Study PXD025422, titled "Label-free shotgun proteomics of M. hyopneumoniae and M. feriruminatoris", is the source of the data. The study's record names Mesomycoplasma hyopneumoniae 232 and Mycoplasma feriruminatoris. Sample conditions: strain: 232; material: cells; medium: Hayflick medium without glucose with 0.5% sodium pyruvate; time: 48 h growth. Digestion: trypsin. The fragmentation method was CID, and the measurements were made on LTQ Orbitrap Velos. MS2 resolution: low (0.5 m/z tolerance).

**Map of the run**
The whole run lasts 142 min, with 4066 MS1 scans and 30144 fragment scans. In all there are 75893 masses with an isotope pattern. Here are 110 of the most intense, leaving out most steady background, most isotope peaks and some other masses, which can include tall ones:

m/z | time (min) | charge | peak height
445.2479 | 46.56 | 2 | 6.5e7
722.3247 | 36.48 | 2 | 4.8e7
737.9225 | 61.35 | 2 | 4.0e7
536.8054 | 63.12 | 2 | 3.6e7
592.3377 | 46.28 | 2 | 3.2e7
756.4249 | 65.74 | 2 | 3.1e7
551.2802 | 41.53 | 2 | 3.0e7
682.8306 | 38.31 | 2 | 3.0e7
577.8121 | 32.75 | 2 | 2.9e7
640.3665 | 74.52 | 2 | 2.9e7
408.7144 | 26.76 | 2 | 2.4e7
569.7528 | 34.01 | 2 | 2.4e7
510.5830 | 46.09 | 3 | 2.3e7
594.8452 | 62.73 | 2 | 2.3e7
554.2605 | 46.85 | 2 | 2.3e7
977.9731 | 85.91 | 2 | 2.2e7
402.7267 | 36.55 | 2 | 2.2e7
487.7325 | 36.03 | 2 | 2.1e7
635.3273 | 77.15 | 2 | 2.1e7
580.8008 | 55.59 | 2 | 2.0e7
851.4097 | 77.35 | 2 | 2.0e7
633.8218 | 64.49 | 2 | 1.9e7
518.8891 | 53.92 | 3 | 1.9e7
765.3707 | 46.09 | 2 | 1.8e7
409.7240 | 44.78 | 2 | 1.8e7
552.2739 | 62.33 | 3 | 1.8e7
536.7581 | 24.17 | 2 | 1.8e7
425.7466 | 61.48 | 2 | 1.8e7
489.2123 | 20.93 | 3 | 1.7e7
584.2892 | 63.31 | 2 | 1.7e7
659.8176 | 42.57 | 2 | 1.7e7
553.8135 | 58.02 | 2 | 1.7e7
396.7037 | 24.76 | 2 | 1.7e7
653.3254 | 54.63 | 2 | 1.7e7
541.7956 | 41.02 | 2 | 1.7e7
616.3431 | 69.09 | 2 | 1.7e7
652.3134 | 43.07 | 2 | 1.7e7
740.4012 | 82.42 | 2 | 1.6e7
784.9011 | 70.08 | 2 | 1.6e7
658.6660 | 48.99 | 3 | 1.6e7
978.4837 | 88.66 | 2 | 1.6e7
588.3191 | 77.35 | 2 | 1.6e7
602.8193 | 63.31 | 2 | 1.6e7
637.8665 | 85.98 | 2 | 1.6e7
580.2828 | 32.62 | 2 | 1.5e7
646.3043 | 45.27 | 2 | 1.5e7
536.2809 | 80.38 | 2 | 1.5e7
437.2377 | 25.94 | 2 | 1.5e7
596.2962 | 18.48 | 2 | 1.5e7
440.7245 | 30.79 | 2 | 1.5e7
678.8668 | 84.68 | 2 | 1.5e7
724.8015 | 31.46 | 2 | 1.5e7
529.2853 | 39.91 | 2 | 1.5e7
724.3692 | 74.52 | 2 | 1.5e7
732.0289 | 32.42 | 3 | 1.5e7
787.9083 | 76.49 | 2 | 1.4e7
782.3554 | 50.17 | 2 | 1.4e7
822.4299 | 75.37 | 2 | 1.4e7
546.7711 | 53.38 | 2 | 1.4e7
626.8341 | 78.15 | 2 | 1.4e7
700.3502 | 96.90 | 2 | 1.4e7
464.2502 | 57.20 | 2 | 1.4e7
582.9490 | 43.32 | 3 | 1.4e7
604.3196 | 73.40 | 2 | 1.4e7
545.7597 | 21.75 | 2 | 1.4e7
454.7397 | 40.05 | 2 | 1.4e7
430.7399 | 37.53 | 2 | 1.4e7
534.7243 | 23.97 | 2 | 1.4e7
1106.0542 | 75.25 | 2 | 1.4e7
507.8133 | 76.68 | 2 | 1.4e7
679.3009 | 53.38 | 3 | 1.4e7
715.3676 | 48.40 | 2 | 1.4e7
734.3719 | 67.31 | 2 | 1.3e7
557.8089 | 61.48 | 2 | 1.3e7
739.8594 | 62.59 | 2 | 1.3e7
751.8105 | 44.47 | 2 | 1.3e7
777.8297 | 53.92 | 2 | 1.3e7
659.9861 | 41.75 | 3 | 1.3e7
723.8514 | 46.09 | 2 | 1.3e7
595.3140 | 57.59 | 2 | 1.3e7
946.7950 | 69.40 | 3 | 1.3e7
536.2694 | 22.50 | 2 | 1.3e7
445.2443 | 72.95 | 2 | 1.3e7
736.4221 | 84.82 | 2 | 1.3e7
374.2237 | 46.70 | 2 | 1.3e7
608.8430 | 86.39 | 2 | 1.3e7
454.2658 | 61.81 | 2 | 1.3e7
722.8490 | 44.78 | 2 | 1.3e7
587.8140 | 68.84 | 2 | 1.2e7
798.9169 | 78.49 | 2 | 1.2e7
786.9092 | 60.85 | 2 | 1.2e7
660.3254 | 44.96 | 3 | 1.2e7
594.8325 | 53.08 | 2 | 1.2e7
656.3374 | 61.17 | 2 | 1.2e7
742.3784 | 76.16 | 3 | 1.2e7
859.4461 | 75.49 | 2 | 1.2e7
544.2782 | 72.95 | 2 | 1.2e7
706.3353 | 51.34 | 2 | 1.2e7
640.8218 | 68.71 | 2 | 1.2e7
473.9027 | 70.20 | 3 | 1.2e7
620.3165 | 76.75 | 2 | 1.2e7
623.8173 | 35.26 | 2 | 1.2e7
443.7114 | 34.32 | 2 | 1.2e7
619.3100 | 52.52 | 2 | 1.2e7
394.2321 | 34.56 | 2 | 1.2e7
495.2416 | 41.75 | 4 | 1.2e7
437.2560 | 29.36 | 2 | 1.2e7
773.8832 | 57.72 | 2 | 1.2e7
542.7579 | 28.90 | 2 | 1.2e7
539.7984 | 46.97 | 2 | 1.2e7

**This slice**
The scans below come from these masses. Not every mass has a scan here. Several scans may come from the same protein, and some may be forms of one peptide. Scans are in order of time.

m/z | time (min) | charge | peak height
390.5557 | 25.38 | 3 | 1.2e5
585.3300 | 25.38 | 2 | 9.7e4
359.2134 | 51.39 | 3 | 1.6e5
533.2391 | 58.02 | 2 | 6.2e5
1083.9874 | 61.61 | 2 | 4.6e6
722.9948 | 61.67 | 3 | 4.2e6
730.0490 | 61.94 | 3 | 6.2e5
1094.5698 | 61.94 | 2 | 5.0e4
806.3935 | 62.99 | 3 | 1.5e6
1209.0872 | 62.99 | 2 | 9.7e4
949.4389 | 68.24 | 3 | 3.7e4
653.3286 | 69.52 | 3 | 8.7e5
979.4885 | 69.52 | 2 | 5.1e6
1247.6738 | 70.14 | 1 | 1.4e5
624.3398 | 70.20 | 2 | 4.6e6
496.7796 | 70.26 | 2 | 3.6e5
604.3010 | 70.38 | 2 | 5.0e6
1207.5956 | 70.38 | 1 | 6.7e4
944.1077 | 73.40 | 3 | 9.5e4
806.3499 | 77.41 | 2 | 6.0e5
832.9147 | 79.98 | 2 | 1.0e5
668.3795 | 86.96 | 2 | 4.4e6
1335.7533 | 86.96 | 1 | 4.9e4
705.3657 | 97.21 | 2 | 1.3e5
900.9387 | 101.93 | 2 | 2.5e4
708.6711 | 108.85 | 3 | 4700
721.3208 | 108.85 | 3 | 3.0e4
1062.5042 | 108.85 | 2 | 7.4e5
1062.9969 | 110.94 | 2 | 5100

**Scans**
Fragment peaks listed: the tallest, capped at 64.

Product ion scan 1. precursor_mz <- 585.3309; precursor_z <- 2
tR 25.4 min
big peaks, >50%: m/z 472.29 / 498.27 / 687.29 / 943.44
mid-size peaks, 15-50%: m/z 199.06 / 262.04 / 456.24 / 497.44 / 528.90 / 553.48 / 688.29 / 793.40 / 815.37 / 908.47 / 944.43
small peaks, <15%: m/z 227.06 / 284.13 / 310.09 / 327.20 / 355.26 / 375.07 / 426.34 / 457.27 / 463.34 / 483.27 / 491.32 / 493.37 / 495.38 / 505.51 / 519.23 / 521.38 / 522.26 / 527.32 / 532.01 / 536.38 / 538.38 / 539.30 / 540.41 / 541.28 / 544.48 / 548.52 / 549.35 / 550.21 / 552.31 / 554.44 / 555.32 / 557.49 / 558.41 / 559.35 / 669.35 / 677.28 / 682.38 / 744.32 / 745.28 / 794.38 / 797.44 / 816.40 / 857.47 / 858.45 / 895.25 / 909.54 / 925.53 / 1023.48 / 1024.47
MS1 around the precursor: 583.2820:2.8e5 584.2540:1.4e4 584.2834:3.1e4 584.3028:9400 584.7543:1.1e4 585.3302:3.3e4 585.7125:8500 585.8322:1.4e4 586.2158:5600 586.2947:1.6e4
Leading candidate: LIGAKPVNDDK (0.99)
From: P110 membrane protein (p110, Q600G1, Mesomycoplasma hyopneumoniae)
Fragment ions: {"199.06": "a2", "227.06": "b2", "262.04": "y2", "284.13": "b3", "327.20": "a4", "355.26": "b4", "472.29": "y9++", "483.27": "b5", "528.90": "y10++", "552.31": "a6", "669.35": "y6-H2O", "687.29": "y6", "688.29": "y6 13C", "793.40": "b8", "794.38": "b8 13C", "797.44": "y7-H2O", "815.37": "y7", "816.40": "y7 13C", "908.47": "b9", "909.54": "b9 13C", "943.44": "y9", "944.43": "y9 13C", "1023.48": "b10", "1024.47": "b10 13C"}

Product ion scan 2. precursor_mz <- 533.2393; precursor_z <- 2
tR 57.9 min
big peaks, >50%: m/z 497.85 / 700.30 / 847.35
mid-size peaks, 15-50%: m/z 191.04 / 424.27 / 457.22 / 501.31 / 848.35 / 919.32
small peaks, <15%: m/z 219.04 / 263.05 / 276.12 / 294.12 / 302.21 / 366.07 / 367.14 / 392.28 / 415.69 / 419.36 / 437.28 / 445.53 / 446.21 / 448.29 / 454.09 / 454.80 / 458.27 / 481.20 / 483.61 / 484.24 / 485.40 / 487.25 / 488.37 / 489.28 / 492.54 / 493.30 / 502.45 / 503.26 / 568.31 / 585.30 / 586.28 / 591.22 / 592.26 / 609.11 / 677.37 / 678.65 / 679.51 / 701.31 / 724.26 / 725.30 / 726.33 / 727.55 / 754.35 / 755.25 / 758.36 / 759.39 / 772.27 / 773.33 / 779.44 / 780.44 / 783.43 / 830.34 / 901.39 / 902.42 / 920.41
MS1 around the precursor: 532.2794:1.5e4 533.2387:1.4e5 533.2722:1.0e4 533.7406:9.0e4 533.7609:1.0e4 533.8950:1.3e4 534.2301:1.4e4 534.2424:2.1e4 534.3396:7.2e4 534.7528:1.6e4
Leading candidate: AFM(ox)DQYFK (0.99)
From: P110 membrane protein (p110, Q600G1, Mesomycoplasma hyopneumoniae)
Fragment ions: {"191.04": "a2", "219.04": "b2", "276.12": "y2-H2O", "294.12": "y2", "366.07": "b3", "367.14": "b3 13C", "424.27": "y6++", "457.22": "y3", "458.27": "y3 13C", "481.20": "b4", "497.85": "y7++", "568.31": "y4-NH3", "585.30": "y4", "586.28": "y4 13C", "591.22": "b5-H2O", "609.11": "b5", "700.30": "y5", "701.31": "y5 13C", "754.35": "b6-H2O", "755.25": "b6-NH3", "772.27": "b6", "773.33": "b6 13C", "830.34": "y6-NH3", "847.35": "y6", "848.35": "y6 13C", "901.39": "b7-H2O", "919.32": "b7", "920.41": "b7 13C"}

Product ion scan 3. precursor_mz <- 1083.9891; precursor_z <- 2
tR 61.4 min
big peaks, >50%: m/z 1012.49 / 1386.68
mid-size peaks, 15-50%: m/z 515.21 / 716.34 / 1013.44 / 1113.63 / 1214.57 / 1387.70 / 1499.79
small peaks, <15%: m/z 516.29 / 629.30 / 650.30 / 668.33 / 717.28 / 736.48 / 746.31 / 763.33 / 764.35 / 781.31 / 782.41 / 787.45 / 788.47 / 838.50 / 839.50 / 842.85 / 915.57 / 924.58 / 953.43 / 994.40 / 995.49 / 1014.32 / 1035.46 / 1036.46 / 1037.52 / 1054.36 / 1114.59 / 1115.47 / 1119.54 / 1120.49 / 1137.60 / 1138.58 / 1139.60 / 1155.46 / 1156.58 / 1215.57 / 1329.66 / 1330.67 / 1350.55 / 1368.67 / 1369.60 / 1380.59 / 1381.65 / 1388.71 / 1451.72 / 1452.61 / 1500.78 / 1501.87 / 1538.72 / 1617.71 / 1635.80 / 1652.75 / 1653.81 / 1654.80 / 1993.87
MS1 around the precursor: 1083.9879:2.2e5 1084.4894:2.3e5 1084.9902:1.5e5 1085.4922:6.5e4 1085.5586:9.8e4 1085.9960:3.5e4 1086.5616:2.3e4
Leading candidate: GFDYGQIGDTTPQASNPQDR (0.99)
From: P110 membrane protein (p110, Q600G1, Mesomycoplasma hyopneumoniae)
Fragment ions: {"515.21": "y4", "516.29": "y4 13C", "629.30": "y5", "650.30": "b6-H2O", "668.33": "b6", "716.34": "y6", "717.28": "y6 13C", "763.33": "b7-H2O", "764.35": "b7-NH3", "781.31": "b7", "782.41": "b7 13C", "787.45": "y7", "788.47": "y7 13C", "838.50": "b8", "839.50": "b8 13C", "842.85": "y16++", "924.58": "y17++", "953.43": "b9", "994.40": "y9-H2O", "1012.49": "y9", "1013.44": "y9 13C", "1036.46": "b10-H2O", "1037.52": "b10-NH3", "1054.36": "b10", "1113.63": "y10", "1114.59": "y10 13C", "1137.60": "b11-H2O", "1138.58": "b11-H2O 13C", "1155.46": "b11", "1156.58": "b11 13C", "1214.57": "y11", "1215.57": "y11 13C", "1329.66": "y12", "1330.67": "y12 13C", "1368.67": "y13-H2O", "1380.59": "b13", "1381.65": "b13 13C", "1386.68": "y13", "1387.70": "y13 13C", "1451.72": "b14", "1452.61": "b14 13C", "1499.79": "y14", "1500.78": "y14 13C", "1538.72": "b15", "1635.80": "b16-NH3", "1652.75": "b16", "1653.81": "b16 13C"}

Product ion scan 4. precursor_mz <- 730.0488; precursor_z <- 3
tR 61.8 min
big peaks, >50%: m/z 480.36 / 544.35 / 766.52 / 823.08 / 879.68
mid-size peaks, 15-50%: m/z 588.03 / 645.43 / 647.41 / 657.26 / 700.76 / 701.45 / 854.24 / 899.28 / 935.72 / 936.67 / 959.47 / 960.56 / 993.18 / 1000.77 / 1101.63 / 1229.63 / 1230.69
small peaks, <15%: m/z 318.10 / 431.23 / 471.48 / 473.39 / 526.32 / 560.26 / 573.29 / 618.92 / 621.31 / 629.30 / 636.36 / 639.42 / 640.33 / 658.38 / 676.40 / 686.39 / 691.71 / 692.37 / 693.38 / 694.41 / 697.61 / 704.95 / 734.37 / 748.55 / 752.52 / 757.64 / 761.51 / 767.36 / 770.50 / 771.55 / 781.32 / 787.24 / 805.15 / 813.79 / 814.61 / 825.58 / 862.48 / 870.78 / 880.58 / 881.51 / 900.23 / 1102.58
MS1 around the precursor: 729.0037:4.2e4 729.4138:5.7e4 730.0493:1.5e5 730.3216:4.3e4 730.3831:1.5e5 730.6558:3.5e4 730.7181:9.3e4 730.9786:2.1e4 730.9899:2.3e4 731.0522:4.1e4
Leading candidate: STEIILLEDSKPGASSSPQTK (0.99)
From: P110 membrane protein (p110, Q600G1, Mesomycoplasma hyopneumoniae)
Fragment ions: {"318.10": "b3", "431.23": "b4", "473.39": "y4", "480.36": "y10++", "526.32": "b5-H2O", "544.35": "b5 or y11++", "560.26": "y5", "588.03": "y12++", "636.36": "y13-H2O++", "639.42": "b6-H2O", "645.43": "y13++", "647.41": "y6", "657.26": "b6", "658.38": "b6 13C", "692.37": "b13++", "734.37": "y7", "752.52": "b7-H2O", "766.52": "y15++", "770.50": "b7", "805.15": "y8", "823.08": "y16++", "862.48": "y9", "879.68": "y17++", "959.47": "y10", "960.56": "y10 13C", "1000.77": "y19++", "1101.63": "b10", "1102.58": "b10 13C", "1229.63": "b11", "1230.69": "b11 13C"}

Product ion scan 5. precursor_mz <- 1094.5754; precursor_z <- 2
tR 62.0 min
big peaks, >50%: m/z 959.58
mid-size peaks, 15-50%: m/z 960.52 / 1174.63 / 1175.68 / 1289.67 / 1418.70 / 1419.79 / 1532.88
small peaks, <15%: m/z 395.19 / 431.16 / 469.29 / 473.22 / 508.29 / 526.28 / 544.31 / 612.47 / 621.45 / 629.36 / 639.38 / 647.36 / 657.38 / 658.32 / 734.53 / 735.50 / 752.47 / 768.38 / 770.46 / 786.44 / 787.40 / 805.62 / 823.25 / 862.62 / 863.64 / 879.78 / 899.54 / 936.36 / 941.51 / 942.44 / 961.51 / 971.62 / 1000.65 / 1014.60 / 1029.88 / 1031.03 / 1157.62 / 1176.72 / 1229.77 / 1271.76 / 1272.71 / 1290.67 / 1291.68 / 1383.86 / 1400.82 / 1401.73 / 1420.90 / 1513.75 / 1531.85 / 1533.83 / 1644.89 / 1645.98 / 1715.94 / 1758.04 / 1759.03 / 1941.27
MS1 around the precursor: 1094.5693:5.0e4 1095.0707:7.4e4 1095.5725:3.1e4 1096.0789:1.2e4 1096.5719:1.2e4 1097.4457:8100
Same neutral mass as scan 4, in a different charge state and at about the same time. The peaks in common include that scan's b7, b11, y4, y6, y7, y9, y10 and y19++.
Leading candidate: STEIILLEDSKPGASSSPQTK (0.99)
From: P110 membrane protein (p110, Q600G1, Mesomycoplasma hyopneumoniae)
Fragment ions: {"431.16": "b4", "473.22": "y4", "526.28": "b5-H2O", "544.31": "b5", "639.38": "b6-H2O", "647.36": "y6", "657.38": "b6", "658.32": "b6 13C", "734.53": "y7", "735.50": "y7 13C", "752.47": "b7-H2O", "770.46": "b7", "787.40": "y8-H2O", "862.62": "y9", "899.54": "b8", "941.51": "y10-H2O", "959.58": "y10", "960.52": "y10 13C", "1000.65": "y19++", "1014.60": "b9", "1157.62": "y12-NH3", "1174.63": "y12", "1175.68": "y12 13C", "1229.77": "b11", "1271.76": "y13-H2O", "1289.67": "y13", "1290.67": "y13 13C", "1383.86": "b13", "1400.82": "y14-H2O", "1418.70": "y14", "1419.79": "y14 13C", "1513.75": "y15-H2O", "1531.85": "y15", "1644.89": "y16", "1645.98": "y16 13C", "1715.94": "b17", "1758.04": "y17", "1759.03": "y17 13C"}

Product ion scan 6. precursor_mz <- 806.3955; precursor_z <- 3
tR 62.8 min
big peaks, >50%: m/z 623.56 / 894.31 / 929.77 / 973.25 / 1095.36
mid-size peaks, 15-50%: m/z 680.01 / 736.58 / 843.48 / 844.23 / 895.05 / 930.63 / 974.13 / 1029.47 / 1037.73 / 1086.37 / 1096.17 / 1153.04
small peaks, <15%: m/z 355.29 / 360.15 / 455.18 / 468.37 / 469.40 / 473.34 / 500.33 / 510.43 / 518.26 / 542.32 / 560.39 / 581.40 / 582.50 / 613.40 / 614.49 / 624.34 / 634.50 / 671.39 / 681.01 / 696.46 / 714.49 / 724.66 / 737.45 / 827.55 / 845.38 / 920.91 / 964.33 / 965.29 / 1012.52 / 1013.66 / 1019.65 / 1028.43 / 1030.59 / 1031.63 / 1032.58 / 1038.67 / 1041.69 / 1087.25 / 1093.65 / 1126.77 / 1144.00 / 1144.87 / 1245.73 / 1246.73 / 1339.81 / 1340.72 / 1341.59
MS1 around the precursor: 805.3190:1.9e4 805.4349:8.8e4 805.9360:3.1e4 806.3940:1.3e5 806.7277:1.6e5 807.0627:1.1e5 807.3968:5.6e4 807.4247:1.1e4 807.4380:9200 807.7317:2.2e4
Leading candidate: IDDESATITIIPEQQEREDSK (0.99)
From: P110 membrane protein (p110, Q600G1, Mesomycoplasma hyopneumoniae)
Fragment ions: {"455.18": "b4-H2O", "473.34": "b4", "560.39": "b5", "623.56": "y10++", "634.50": "y5", "680.01": "y11++", "736.58": "y12++", "843.48": "y14++", "894.31": "y15++", "920.91": "y16-H2O++ or y16-NH3++", "929.77": "y16++", "964.33": "y17-H2O++ or y17-NH3++", "973.25": "y17++", "1019.65": "y8", "1037.73": "y18++", "1086.37": "y19-H2O++ or y19-NH3++", "1095.36": "y19++", "1153.04": "y20++", "1245.73": "y10", "1246.73": "y10 13C"}

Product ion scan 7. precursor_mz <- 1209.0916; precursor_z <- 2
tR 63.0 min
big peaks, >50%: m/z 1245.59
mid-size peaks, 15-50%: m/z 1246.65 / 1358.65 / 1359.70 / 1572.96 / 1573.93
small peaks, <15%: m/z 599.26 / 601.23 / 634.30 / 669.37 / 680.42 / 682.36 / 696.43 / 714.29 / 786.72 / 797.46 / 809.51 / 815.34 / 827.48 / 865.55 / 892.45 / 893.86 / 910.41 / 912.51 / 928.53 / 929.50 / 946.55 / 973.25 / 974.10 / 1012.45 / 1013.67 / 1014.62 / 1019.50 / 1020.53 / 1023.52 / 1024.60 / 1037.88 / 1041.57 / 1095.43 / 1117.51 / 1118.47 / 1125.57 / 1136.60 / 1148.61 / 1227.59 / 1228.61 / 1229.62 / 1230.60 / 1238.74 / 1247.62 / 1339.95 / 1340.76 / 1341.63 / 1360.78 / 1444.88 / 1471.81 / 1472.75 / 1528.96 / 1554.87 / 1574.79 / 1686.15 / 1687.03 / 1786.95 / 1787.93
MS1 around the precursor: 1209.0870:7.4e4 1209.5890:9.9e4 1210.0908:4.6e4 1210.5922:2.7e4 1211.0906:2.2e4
Same neutral mass as scan 6, in a different charge state and at about the same time. Shared peaks include that scan's y5, y8, y10, y18++ and y19++.
Leading candidate: IDDESATITIIPEQQEREDSK (0.99)
From: P110 membrane protein (p110, Q600G1, Mesomycoplasma hyopneumoniae)
Fragment ions: {"634.30": "y5", "714.29": "b7-H2O", "827.48": "b8-H2O", "928.53": "b9-H2O", "946.55": "b9", "1019.50": "y8", "1020.53": "y8 13C", "1037.88": "y18++", "1041.57": "b10-H2O", "1095.43": "y19++", "1148.61": "y9", "1227.59": "y10-H2O", "1245.59": "y10", "1246.65": "y10 13C", "1340.76": "y11-H2O", "1358.65": "y11", "1359.70": "y11 13C", "1471.81": "y12", "1472.75": "y12 13C", "1554.87": "y13-H2O", "1572.96": "y13", "1573.93": "y13 13C", "1786.95": "y15", "1787.93": "y15 13C"}

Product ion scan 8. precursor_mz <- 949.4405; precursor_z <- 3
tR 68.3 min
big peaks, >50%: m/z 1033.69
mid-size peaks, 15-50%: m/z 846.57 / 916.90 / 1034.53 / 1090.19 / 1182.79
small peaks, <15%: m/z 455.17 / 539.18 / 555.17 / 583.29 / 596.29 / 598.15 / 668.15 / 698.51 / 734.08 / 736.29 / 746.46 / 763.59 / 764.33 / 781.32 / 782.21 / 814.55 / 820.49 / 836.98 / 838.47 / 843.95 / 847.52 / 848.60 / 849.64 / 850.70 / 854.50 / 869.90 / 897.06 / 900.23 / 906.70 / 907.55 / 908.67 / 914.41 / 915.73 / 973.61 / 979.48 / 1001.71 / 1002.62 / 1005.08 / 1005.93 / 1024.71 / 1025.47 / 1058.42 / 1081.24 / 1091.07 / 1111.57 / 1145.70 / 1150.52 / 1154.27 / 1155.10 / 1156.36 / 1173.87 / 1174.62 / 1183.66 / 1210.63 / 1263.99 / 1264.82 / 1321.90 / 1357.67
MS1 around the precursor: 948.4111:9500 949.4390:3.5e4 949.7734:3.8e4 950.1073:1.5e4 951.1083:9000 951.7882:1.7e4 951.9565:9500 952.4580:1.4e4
Relative to scan 3, the neutral mass is about 679.34 Da heavier. Shared peaks include scan 3's b6, b7 and b8. Shifted by that mass, divided by the ion's charge: scan 3's y16++ to 1182.79 (y22++ here).
Leading candidate: GFDYGQIGDTTPQASNPQDRVGM(ox)TFK (0.99)
From: P110 membrane protein (p110, Q600G1, Mesomycoplasma hyopneumoniae)
Fragment ions: {"668.15": "b6", "734.08": "y13++", "781.32": "b7", "782.21": "b7 13C", "838.47": "b8", "846.57": "y15++", "854.50": "y7", "897.06": "y16++", "1005.08": "y18++", "1033.69": "y19++", "1090.19": "y20++", "1154.27": "y21++", "1182.79": "y22++", "1321.90": "y24++"}

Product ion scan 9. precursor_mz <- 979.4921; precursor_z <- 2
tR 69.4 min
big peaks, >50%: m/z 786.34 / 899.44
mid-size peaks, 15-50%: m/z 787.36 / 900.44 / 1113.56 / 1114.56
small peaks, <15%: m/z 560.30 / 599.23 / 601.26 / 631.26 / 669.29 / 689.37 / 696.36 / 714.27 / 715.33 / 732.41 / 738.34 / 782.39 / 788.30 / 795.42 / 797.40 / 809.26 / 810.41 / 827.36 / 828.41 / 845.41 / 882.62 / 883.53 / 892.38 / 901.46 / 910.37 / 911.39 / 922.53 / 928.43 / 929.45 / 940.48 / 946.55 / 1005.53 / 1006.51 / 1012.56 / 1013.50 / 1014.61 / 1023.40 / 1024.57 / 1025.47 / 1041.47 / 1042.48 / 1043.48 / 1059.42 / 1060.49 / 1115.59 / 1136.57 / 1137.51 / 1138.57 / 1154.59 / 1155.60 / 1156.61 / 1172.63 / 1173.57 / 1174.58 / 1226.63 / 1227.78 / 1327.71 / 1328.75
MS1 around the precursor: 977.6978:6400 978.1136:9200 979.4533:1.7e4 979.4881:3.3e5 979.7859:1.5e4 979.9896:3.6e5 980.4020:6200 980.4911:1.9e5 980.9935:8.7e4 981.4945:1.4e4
Against scan 7, this peptide measures about 459.20 Da lighter. Shifted by that mass: that scan's y10 to 786.34 (y6 here), y11 to 899.44 (y7 here), y12 to 1012.56 (y8 here), y13 to 1113.56 (y9 here), y15 to 1327.71 (y11 here).
Leading candidate: IDDESATITIIPEQQER (0.99)
From: P110 membrane protein (p110, Q600G1, Mesomycoplasma hyopneumoniae)
Fragment ions: {"714.27": "b7-H2O", "715.33": "b7-H2O 13C", "786.34": "y6", "787.36": "y6 13C", "827.36": "b8-H2O", "828.41": "b8-H2O 13C", "845.41": "b8", "899.44": "y7", "900.44": "y7 13C", "928.43": "b9-H2O", "929.45": "b9-H2O 13C", "1012.56": "y8", "1013.50": "y8 13C", "1041.47": "b10-H2O", "1059.42": "b10", "1060.49": "b10 13C", "1113.56": "y9", "1114.56": "y9 13C", "1154.59": "b11-H2O", "1155.60": "b11-H2O 13C", "1172.63": "b11", "1173.57": "b11 13C", "1226.63": "y10", "1227.78": "y10 13C", "1327.71": "y11", "1328.75": "y11 13C"}

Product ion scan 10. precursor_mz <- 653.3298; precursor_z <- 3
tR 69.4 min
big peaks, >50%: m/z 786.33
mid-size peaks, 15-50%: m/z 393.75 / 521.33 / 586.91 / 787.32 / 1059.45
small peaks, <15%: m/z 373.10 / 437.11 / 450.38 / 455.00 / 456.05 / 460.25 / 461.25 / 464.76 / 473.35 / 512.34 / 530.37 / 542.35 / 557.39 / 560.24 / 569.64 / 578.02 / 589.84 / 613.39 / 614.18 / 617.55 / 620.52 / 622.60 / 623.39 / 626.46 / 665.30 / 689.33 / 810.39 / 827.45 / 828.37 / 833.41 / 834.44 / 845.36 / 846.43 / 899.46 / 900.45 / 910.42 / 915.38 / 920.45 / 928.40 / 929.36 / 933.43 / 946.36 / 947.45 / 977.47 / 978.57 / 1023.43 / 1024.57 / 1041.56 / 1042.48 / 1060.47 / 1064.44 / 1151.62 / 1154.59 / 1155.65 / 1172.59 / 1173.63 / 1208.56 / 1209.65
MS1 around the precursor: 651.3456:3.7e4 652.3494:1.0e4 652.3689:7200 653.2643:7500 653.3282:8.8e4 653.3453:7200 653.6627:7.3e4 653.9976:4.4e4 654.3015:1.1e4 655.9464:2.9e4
Same neutral mass as scan 9, at another charge and at about the same time. The peaks in common include scan 9's b8, b10, b11, y6 and y7.
Leading candidate: IDDESATITIIPEQQER (0.99)
From: P110 membrane protein (p110, Q600G1, Mesomycoplasma hyopneumoniae)
Fragment ions: {"393.75": "y6++", "450.38": "y7++", "464.76": "b9-H2O++", "521.33": "b10-H2O++", "530.37": "b10++", "557.39": "y9++", "586.91": "b11++", "689.33": "y5", "786.33": "y6", "787.32": "y6 13C", "845.36": "b8", "846.43": "b8 13C", "899.46": "y7", "900.45": "y7 13C", "928.40": "b9-H2O", "929.36": "b9-H2O 13C", "946.36": "b9", "947.45": "b9 13C", "1041.56": "b10-H2O", "1042.48": "b10-H2O 13C", "1059.45": "b10", "1060.47": "b10 13C", "1154.59": "b11-H2O", "1155.65": "b11-H2O 13C", "1172.59": "b11", "1173.63": "b11 13C"}

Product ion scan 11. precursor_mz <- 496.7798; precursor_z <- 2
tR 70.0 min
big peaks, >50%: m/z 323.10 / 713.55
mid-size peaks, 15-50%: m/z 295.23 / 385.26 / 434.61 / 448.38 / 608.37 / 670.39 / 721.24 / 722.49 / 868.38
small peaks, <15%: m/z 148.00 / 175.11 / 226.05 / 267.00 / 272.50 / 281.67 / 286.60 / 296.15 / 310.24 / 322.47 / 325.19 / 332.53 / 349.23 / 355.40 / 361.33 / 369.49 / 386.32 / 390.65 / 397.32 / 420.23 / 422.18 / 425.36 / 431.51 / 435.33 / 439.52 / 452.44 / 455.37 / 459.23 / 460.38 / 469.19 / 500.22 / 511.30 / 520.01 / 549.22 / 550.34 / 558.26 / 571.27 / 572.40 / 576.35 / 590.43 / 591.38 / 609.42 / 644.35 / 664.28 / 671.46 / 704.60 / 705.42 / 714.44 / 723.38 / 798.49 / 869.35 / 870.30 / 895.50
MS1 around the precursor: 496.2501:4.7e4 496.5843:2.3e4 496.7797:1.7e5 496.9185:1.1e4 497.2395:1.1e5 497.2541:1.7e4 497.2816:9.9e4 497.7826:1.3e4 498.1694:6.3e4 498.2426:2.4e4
Leading candidate: PPQVADLPR (0.99)
From: P110 membrane protein (p110, Q600G1, Mesomycoplasma hyopneumoniae)
Fragment ions: {"175.11": "y1", "295.23": "a3", "323.10": "b3", "385.26": "y3", "386.32": "y3 13C", "422.18": "b4", "448.38": "y8++", "500.22": "y4", "571.27": "y5", "608.37": "b6", "609.42": "b6 13C", "670.39": "y6", "671.46": "y6 13C", "721.24": "b7", "798.49": "y7", "895.50": "y8"}

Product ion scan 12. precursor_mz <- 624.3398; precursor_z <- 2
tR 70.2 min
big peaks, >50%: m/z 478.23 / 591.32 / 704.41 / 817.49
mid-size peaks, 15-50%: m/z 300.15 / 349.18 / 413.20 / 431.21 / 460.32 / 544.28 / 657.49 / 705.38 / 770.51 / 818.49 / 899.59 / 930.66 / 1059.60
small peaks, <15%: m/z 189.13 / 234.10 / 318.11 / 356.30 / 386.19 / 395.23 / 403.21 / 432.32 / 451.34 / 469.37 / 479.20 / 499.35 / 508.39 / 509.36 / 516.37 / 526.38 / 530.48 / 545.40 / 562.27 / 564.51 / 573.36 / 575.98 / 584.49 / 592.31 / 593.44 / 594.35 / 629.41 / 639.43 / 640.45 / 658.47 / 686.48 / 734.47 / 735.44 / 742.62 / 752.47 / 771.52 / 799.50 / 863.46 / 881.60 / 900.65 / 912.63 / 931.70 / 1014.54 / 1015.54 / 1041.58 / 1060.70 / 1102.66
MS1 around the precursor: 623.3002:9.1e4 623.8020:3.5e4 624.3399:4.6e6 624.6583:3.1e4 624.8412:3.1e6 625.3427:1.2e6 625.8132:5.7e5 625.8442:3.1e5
Compared with scan 4, this peptide measures about 940.46 Da lighter. Recurring here: scan 4's b3, b4, b6 and b7. Shifted by that mass, divided by the ion's charge: that scan's y19++ to 530.48 (y9++ here).
Leading candidate: STEIILLEDSK (0.99)
From: P110 membrane protein (p110, Q600G1, Mesomycoplasma hyopneumoniae)
Fragment ions: {"189.13": "b2", "234.10": "y2", "300.15": "b3-H2O", "318.11": "b3", "349.18": "y3", "403.21": "a4", "413.20": "b4-H2O", "431.21": "b4", "432.32": "b4 13C", "460.32": "y4-H2O", "478.23": "y4", "479.20": "y4 13C", "516.37": "a5", "526.38": "b5-H2O", "530.48": "y9++", "544.28": "b5", "545.40": "b5 13C", "573.36": "y5-H2O", "591.32": "y5", "592.31": "y5 13C", "629.41": "a6", "639.43": "b6-H2O", "640.45": "b6-H2O 13C", "657.49": "b6", "658.47": "b6 13C", "686.48": "y6-H2O", "704.41": "y6", "705.38": "y6 13C", "752.47": "b7-H2O", "770.51": "b7", "771.52": "b7 13C", "799.50": "y7-H2O", "817.49": "y7", "818.49": "y7 13C", "881.60": "b8-H2O", "899.59": "b8", "900.65": "b8 13C", "912.63": "y8-H2O", "930.66": "y8", "931.70": "y8 13C", "1014.54": "b9", "1015.54": "b9 13C", "1041.58": "y9-H2O", "1059.60": "y9", "1060.70": "y9 13C"}

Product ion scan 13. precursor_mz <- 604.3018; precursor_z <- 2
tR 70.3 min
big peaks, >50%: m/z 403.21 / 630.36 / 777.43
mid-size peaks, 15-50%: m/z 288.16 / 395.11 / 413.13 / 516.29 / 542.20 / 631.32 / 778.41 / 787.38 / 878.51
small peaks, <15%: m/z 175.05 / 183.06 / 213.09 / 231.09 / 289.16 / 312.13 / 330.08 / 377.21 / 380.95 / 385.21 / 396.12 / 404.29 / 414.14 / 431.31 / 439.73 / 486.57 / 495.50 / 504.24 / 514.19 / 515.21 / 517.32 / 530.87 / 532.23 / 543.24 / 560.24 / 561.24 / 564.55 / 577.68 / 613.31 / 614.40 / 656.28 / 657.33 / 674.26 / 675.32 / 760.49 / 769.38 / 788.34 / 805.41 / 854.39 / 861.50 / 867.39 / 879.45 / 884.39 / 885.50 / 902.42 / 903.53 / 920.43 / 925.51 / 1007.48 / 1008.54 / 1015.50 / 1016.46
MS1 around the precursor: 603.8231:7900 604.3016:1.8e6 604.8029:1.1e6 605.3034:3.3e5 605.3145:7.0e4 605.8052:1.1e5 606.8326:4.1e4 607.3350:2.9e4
Leading candidate: EAETFNLDIR (0.99)
From: P110 membrane protein (p110, Q600G1, Mesomycoplasma hyopneumoniae)
Fragment ions: {"175.05": "y1", "183.06": "b2-H2O", "288.16": "y2", "312.13": "b3-H2O", "330.08": "b3", "385.21": "y3-H2O", "403.21": "y3", "404.29": "y3 13C", "413.13": "b4-H2O", "414.14": "b4-H2O 13C", "439.73": "y7++", "504.24": "y8++", "516.29": "y4", "517.32": "y4 13C", "560.24": "b5-H2O", "561.24": "b5-H2O 13C", "613.31": "y5-NH3", "614.40": "y5-NH3 13C", "630.36": "y5", "631.32": "y5 13C", "674.26": "b6-H2O", "760.49": "y6-NH3", "777.43": "y6", "778.41": "y6 13C", "787.38": "b7-H2O", "805.41": "b7", "861.50": "y7-NH3", "878.51": "y7", "879.45": "y7 13C", "902.42": "b8-H2O", "903.53": "b8-H2O 13C", "920.43": "b8", "1007.48": "y8", "1008.54": "y8 13C", "1015.50": "b9-H2O", "1016.46": "b9-NH3"}

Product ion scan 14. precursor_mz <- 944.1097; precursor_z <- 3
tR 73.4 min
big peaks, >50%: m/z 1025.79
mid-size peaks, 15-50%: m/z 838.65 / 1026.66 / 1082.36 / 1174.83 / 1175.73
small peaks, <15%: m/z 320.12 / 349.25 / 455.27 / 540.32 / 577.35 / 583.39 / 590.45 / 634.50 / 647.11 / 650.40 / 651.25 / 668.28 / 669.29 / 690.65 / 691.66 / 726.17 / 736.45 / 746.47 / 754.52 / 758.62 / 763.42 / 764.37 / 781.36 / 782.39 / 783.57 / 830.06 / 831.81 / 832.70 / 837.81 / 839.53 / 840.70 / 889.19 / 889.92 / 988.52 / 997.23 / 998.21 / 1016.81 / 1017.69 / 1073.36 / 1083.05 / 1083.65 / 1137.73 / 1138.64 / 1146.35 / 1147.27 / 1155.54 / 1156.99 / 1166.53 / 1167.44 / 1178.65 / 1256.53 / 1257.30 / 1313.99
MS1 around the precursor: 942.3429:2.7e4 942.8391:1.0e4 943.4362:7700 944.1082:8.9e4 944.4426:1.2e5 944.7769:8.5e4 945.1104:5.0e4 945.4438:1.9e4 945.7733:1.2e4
Against scan 8, the neutral mass is about 15.99 Da lighter. Recurring here: that scan's b6 and b7. Shifted by that mass, divided by the ion's charge: that scan's y13++ to 726.17, y16++ to 889.19, y19++ to 1025.79, y20++ to 1082.36, y21++ to 1146.35.
Leading candidate: GFDYGQIGDTTPQASNPQDRVGMTFK (0.99)
From: P110 membrane protein (p110, Q600G1, Mesomycoplasma hyopneumoniae)
Fragment ions: {"320.12": "b3", "668.28": "b6", "669.29": "b6 13C", "726.17": "y13++", "763.42": "b7-H2O", "764.37": "b7-NH3", "781.36": "b7", "782.39": "b7 13C", "838.65": "y7 or y15++", "889.19": "y16++", "997.23": "y18++ or b19++", "1025.79": "y19++", "1082.36": "y20++", "1146.35": "y21++", "1174.83": "y22++", "1256.53": "y23++", "1313.99": "y24++"}

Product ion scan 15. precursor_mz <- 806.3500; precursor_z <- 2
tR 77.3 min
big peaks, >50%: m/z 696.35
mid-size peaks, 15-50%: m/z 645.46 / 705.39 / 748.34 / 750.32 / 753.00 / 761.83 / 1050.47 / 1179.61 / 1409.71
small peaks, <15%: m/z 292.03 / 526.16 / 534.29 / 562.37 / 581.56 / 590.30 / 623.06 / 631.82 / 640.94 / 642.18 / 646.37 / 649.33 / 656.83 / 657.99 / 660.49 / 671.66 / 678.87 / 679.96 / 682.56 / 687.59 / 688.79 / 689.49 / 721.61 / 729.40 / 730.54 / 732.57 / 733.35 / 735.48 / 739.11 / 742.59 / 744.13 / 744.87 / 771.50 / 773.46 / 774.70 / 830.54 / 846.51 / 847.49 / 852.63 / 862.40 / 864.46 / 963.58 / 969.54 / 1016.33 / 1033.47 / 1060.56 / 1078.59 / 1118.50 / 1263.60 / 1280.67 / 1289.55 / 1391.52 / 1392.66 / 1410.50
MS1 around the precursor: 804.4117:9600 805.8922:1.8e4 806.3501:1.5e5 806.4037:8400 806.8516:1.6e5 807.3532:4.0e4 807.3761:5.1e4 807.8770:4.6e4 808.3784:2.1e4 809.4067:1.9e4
Leading candidate: YQNQDTNWETELA (0.99)
From: P110 membrane protein (p110, Q600G1, Mesomycoplasma hyopneumoniae)
Fragment ions: {"534.29": "b4", "562.37": "y5", "649.33": "b5", "733.35": "b6-NH3", "748.34": "y6", "750.32": "b6", "846.51": "b7-H2O", "847.49": "b7-NH3", "862.40": "y7", "864.46": "b7", "963.58": "y8", "1033.47": "b8-NH3", "1050.47": "b8", "1060.56": "y9-H2O", "1078.59": "y9", "1179.61": "b9", "1263.60": "b10-NH3", "1280.67": "b10", "1392.66": "b11-NH3", "1409.71": "b11"}

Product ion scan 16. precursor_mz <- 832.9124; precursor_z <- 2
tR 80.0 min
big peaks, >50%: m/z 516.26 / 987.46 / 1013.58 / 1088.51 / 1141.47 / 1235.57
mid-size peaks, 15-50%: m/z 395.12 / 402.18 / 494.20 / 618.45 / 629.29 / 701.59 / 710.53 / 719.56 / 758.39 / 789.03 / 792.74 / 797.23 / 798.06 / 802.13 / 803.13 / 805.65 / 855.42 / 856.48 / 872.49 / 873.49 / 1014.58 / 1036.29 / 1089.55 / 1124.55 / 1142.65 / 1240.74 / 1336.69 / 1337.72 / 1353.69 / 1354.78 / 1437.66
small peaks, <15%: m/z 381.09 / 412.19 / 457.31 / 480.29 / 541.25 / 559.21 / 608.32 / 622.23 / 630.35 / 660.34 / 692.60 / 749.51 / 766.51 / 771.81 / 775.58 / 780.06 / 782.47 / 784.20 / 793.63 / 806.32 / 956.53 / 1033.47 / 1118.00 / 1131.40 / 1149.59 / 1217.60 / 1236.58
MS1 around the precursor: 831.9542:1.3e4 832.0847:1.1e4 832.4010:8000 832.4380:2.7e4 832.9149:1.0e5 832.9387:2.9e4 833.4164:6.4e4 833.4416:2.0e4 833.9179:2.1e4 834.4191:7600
Leading candidate: NLTTFTDNEINNLR (0.99)
From: Glutamine transport ATP-binding protein GlnQ (glnQ_1, A0A223MAB3, Mesomycoplasma hyopneumoniae)
Fragment ions: {"402.18": "y3", "412.19": "b4-H2O", "494.20": "y8++", "516.26": "y4", "559.21": "b5-H2O", "618.45": "y10++", "629.29": "y5", "630.35": "y5 13C", "660.34": "b6-H2O", "719.56": "y12++", "758.39": "y6", "855.42": "y7-NH3", "856.48": "y7-NH3 13C", "872.49": "y7", "873.49": "y7 13C", "987.46": "y8", "1036.29": "b9", "1088.51": "y9", "1089.55": "y9 13C", "1149.59": "b10", "1217.60": "y10-H2O", "1235.57": "y10", "1236.58": "y10 13C", "1336.69": "y11", "1337.72": "y11 13C", "1437.66": "y12"}

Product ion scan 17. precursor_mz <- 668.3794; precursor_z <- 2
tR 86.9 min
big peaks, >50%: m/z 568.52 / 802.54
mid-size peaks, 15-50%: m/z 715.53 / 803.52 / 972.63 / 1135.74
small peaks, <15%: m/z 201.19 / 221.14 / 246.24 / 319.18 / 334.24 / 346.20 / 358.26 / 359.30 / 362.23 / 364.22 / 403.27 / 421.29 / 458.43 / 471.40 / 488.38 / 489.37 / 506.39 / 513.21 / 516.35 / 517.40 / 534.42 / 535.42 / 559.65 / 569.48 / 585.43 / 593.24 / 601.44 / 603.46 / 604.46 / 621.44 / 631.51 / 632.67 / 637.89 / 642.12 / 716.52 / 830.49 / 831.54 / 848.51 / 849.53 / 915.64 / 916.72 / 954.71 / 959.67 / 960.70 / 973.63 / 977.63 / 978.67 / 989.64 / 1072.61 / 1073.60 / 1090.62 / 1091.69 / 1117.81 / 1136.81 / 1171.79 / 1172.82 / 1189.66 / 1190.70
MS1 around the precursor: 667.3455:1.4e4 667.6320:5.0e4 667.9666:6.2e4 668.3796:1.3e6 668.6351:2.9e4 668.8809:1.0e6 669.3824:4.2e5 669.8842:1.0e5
Leading candidate: SLYGLSNLELVK (0.99)
From: P110 membrane protein (p110, Q600G1, Mesomycoplasma hyopneumoniae)
Fragment ions: {"246.24": "y2", "358.26": "y6++", "359.30": "y3", "364.22": "b3", "403.27": "b4-H2O", "421.29": "b4", "488.38": "y4", "489.37": "y4 13C", "506.39": "a5", "516.35": "b5-H2O", "517.40": "b5-H2O 13C", "534.42": "b5", "535.42": "b5 13C", "568.52": "y10++", "601.44": "y5", "621.44": "b6", "715.53": "y6", "716.52": "y6 13C", "802.54": "y7", "803.52": "y7 13C", "830.49": "b8-H2O", "848.51": "b8", "849.53": "b8 13C", "915.64": "y8", "916.72": "y8 13C", "972.63": "y9", "973.63": "y9 13C", "977.63": "b9", "978.67": "b9 13C", "1073.60": "b10-NH3", "1090.62": "b10", "1091.69": "b10 13C", "1135.74": "y10", "1136.81": "y10 13C", "1171.79": "b11-H2O", "1172.82": "b11-NH3", "1189.66": "b11", "1190.70": "b11 13C"}

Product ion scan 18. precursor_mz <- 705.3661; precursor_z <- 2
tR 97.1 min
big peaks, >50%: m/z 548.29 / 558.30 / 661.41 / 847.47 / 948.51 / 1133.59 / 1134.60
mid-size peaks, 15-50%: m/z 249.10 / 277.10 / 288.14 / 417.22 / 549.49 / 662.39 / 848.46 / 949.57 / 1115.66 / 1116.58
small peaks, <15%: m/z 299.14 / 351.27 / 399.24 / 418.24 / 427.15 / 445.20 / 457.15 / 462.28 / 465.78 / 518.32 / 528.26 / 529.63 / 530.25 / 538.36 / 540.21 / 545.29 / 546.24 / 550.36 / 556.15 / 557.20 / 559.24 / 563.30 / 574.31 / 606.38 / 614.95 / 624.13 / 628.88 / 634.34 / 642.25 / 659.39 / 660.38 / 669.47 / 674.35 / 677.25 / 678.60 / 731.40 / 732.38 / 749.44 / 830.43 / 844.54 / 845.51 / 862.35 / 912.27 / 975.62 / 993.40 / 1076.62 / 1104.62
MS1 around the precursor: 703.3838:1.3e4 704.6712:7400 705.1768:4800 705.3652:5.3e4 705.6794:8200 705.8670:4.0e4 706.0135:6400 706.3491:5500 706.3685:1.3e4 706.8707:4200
Leading candidate: YLGQTWLMEIR (0.99)
From: P110 membrane protein (p110, Q600G1, Mesomycoplasma hyopneumoniae)
Fragment ions: {"249.10": "a2", "277.10": "b2", "288.14": "y2", "399.24": "y3-H2O", "417.22": "y3", "418.24": "y3 13C", "445.20": "b4-NH3", "462.28": "b4", "530.25": "y4-H2O", "545.29": "b5-H2O", "548.29": "y4", "549.49": "y4 13C", "563.30": "b5", "614.95": "y10-H2O++", "624.13": "y10++", "661.41": "y5", "662.39": "y5 13C", "731.40": "b6-H2O", "749.44": "b6", "830.43": "y6-NH3", "844.54": "b7-H2O", "847.47": "y6", "848.46": "y6 13C", "862.35": "b7", "948.51": "y7", "949.57": "y7 13C", "975.62": "b8-H2O", "993.40": "b8", "1076.62": "y8", "1104.62": "b9-H2O", "1115.66": "y9-H2O", "1116.58": "y9-NH3", "1133.59": "y9", "1134.60": "y9 13C"}

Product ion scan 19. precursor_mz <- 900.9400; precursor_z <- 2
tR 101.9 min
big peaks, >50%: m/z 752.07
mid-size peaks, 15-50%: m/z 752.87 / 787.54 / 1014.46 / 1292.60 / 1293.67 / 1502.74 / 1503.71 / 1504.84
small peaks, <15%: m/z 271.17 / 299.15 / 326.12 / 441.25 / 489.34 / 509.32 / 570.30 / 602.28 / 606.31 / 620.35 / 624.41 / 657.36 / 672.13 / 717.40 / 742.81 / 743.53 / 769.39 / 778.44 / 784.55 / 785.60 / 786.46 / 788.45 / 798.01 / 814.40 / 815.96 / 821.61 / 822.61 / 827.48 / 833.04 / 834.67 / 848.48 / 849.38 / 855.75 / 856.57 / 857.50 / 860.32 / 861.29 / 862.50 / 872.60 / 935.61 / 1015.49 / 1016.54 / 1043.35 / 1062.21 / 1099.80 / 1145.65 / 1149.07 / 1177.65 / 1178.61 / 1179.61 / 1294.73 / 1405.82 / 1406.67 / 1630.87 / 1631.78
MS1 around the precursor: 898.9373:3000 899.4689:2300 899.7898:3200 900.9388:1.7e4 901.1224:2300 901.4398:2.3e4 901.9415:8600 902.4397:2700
Leading candidate: GLGAPIDYIDESEFFK (0.99)
From: Glutamine transport ATP-binding protein GlnQ (glnQ_1, A0A223MAB3, Mesomycoplasma hyopneumoniae)
Fragment ions: {"271.17": "a4", "299.15": "b4", "441.25": "y3", "509.32": "b6", "570.30": "y4", "606.31": "b7-H2O", "624.41": "b7", "657.36": "y5", "752.07": "y12++", "786.46": "y6", "787.54": "y13++ or b8", "815.96": "y14++", "1014.46": "y8", "1177.65": "y9", "1178.61": "y9 13C", "1292.60": "y10", "1405.82": "y11", "1502.74": "y12", "1503.71": "y12 13C", "1630.87": "y14", "1631.78": "y14 13C"}

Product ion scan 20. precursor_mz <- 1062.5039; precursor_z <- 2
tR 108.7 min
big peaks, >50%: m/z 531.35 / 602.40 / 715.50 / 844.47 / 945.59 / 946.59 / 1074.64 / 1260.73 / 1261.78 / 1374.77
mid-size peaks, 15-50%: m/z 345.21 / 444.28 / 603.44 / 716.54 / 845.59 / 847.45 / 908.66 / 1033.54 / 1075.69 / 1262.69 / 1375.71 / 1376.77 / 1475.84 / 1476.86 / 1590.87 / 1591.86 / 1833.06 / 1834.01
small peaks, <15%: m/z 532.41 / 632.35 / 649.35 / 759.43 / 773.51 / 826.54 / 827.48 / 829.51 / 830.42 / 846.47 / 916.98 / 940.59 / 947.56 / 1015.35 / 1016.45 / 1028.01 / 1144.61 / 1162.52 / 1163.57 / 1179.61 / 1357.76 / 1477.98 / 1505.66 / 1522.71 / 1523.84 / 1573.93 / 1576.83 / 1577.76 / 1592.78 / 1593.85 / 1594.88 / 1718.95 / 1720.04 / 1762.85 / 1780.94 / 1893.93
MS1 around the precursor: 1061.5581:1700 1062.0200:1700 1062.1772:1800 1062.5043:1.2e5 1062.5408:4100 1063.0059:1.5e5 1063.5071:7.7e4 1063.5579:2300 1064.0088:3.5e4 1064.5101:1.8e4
Against scan 15, this peptide measures about 512.31 Da heavier. The peaks in common include scan 15's b5 and b9. Shifted by that mass: that scan's y5 to 1074.64 (y10 here), y6 to 1260.73 (y11 here), y7 to 1374.77 (y12 here), y8 to 1475.84 (y13 here), y9 to 1590.87 (y14 here).
Leading candidate: YQNQDTNWETELASVLGR (0.99)
From: P110 membrane protein (p110, Q600G1, Mesomycoplasma hyopneumoniae)
Fragment ions: {"345.21": "y3", "444.28": "y4", "531.35": "y5", "532.41": "y5 13C", "602.40": "y6", "603.44": "y6 13C", "632.35": "b5-NH3", "649.35": "b5", "715.50": "y7", "716.54": "y7 13C", "826.54": "y8-H2O", "844.47": "y8", "845.59": "y8 13C", "847.45": "b7-NH3", "916.98": "y16++", "945.59": "y9", "946.59": "y9 13C", "1033.54": "b8-NH3", "1074.64": "y10", "1075.69": "y10 13C", "1162.52": "b9-NH3", "1163.57": "b9-NH3 13C", "1179.61": "b9", "1260.73": "y11", "1261.78": "y11 13C", "1357.76": "y12-NH3", "1374.77": "y12", "1375.71": "y12 13C", "1475.84": "y13", "1476.86": "y13 13C", "1505.66": "b12-NH3", "1522.71": "b12", "1590.87": "y14", "1591.86": "y14 13C", "1593.85": "b13", "1594.88": "b13 13C", "1718.95": "y15", "1720.04": "y15 13C", "1762.85": "b15-NH3", "1833.06": "y16", "1834.01": "y16 13C"}

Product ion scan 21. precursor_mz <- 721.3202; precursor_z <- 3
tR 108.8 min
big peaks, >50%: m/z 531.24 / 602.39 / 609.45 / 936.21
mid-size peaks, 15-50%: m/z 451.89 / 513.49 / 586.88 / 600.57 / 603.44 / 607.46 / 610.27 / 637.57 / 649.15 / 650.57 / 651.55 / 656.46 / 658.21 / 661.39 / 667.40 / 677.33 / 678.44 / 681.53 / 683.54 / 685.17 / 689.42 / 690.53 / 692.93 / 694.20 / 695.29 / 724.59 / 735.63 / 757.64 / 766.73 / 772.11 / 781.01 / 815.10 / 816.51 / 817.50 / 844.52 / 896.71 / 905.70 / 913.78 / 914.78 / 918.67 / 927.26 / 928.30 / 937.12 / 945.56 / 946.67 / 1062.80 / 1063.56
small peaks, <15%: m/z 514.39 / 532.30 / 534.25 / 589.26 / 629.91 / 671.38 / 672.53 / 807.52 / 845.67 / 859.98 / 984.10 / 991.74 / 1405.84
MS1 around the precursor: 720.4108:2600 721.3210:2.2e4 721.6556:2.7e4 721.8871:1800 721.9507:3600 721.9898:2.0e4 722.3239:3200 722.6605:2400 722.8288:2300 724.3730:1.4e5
Leading candidate: YQNQDTNWETELASVLGR and a calcium ion in place of two protons (+37.947 Da), position not fixed by the fragments (0.40)
From: P110 membrane protein (p110, Q600G1, Mesomycoplasma hyopneumoniae), if the peptide is right
Fragment ions: {"531.24": "y5", "532.30": "y5 13C", "534.25": "b4", "602.39": "y6", "603.44": "y6 13C", "609.45": "b9++", "649.15": "b5", "724.59": "b11++", "757.64": "y13++", "781.01": "b12++", "807.52": "b13-H2O++", "815.10": "y14++", "816.51": "b13++", "844.52": "y8", "859.98": "b14++", "936.21": "y16++", "945.56": "y9", "946.67": "y9 13C"}

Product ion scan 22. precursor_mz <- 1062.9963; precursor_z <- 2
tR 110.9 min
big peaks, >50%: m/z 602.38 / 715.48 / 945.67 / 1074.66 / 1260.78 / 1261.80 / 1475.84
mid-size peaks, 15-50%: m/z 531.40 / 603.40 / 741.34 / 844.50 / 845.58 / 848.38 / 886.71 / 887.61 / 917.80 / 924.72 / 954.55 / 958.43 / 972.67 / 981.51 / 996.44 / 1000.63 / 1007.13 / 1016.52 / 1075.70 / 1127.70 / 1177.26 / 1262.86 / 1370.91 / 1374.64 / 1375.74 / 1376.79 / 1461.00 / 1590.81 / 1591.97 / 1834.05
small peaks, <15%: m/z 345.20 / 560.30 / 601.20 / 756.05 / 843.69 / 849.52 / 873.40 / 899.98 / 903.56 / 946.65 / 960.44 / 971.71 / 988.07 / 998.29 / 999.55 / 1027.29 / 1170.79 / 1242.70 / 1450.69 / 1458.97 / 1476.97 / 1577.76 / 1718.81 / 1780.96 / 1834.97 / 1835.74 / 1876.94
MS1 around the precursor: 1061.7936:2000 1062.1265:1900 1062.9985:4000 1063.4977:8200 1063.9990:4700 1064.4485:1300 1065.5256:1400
Relative to scan 20, the neutral mass is about 0.98 Da heavier. The peaks in common include that scan's y8, y9, y10, y11, y12, y13, y14 and y15.
Leading candidate: YQN(deam)QDTNWETELASVLGR (0.80) / YQNQ(deam)DTNWETELASVLGR (0.10)
Positional isomers that this scan does not fully resolve.
From: P110 membrane protein (p110, Q600G1, Mesomycoplasma hyopneumoniae)
Fragment ions (best match): {"345.20": "y3", "531.40": "y5", "602.38": "y6", "603.40": "y6 13C", "715.48": "y7", "844.50": "y8", "845.58": "y8 13C", "848.38": "b7-NH3", "849.52": "b7-NH3 13C", "917.80": "y16++", "945.67": "y9", "946.65": "y9 13C", "972.67": "y17-H2O++", "981.51": "y17++", "1074.66": "y10", "1075.70": "y10 13C", "1242.70": "y11-H2O", "1260.78": "y11", "1261.80": "y11 13C", "1374.64": "y12", "1375.74": "y12 13C", "1475.84": "y13", "1476.97": "y13 13C", "1577.76": "b13-NH3", "1590.81": "y14", "1591.97": "y14 13C", "1718.81": "y15", "1780.96": "b15", "1834.05": "y16", "1834.97": "y16 13C", "1876.94": "b16-NH3"}

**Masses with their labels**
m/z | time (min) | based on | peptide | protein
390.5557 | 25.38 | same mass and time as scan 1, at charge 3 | LIGAKPVNDDK | p110
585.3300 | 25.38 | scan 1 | LIGAKPVNDDK | p110
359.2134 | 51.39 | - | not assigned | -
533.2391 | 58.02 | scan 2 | AFM(ox)DQYFK | p110
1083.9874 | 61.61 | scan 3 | GFDYGQIGDTTPQASNPQDR | p110
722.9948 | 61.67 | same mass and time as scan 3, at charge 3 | GFDYGQIGDTTPQASNPQDR | p110
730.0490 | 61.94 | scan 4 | STEIILLEDSKPGASSSPQTK | p110
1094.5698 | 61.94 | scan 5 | STEIILLEDSKPGASSSPQTK | p110
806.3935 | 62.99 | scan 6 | IDDESATITIIPEQQEREDSK | p110
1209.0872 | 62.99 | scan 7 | IDDESATITIIPEQQEREDSK | p110
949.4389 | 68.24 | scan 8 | GFDYGQIGDTTPQASNPQDRVGM(ox)TFK | p110
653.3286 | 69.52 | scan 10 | IDDESATITIIPEQQER | p110
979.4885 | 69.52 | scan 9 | IDDESATITIIPEQQER | p110
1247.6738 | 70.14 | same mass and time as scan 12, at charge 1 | STEIILLEDSK | p110
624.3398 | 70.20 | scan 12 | STEIILLEDSK | p110
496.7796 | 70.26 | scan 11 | PPQVADLPR | p110
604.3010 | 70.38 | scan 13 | EAETFNLDIR | p110
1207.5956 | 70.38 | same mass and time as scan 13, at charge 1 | EAETFNLDIR | p110
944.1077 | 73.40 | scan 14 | GFDYGQIGDTTPQASNPQDRVGMTFK | p110
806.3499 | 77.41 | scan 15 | YQNQDTNWETELA | p110
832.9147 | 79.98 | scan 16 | NLTTFTDNEINNLR | Glutamine transport ATP-binding protein GlnQ (A0A223MAB3)
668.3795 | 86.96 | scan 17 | SLYGLSNLELVK | p110
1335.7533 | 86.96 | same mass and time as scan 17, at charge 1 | SLYGLSNLELVK | p110
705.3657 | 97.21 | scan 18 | YLGQTWLMEIR | p110
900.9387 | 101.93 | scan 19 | GLGAPIDYIDESEFFK | Glutamine transport ATP-binding protein GlnQ (A0A223MAB3)
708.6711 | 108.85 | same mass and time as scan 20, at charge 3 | YQNQDTNWETELASVLGR | p110
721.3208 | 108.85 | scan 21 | YQNQDTNWETELASVLGR, carrying a calcium ion in place of two protons (+37.947 Da) at an undetermined site (only a guess) | p110, if the peptide is right
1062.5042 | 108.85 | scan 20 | YQNQDTNWETELASVLGR | p110
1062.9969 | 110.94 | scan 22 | YQN(deam)QDTNWETELASVLGR (site uncertain) | p110

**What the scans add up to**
- Scans 1, 2, 3, 4, 5, 6, 7, 8, 9, 10, 11, 12, 13, 14, 15, 17, 18, 20 and 22: 14 peptides of P110 membrane protein (p110, Q600G1, Mesomycoplasma hyopneumoniae). These scans cover residues 1191-1202, 1215-1225, 1228-1236, 1239-1259, 1266-1275, 1288-1319, 1335-1378 and 1400-1407 of its 1410 residues. Scan 21 may belong here too.
- Scans 16 and 19: 2 peptides of Glutamine transport ATP-binding protein GlnQ (glnQ_1, A0A223MAB3, Mesomycoplasma hyopneumoniae). These scans cover residues 312-325 and 352-367 of its 650 residues.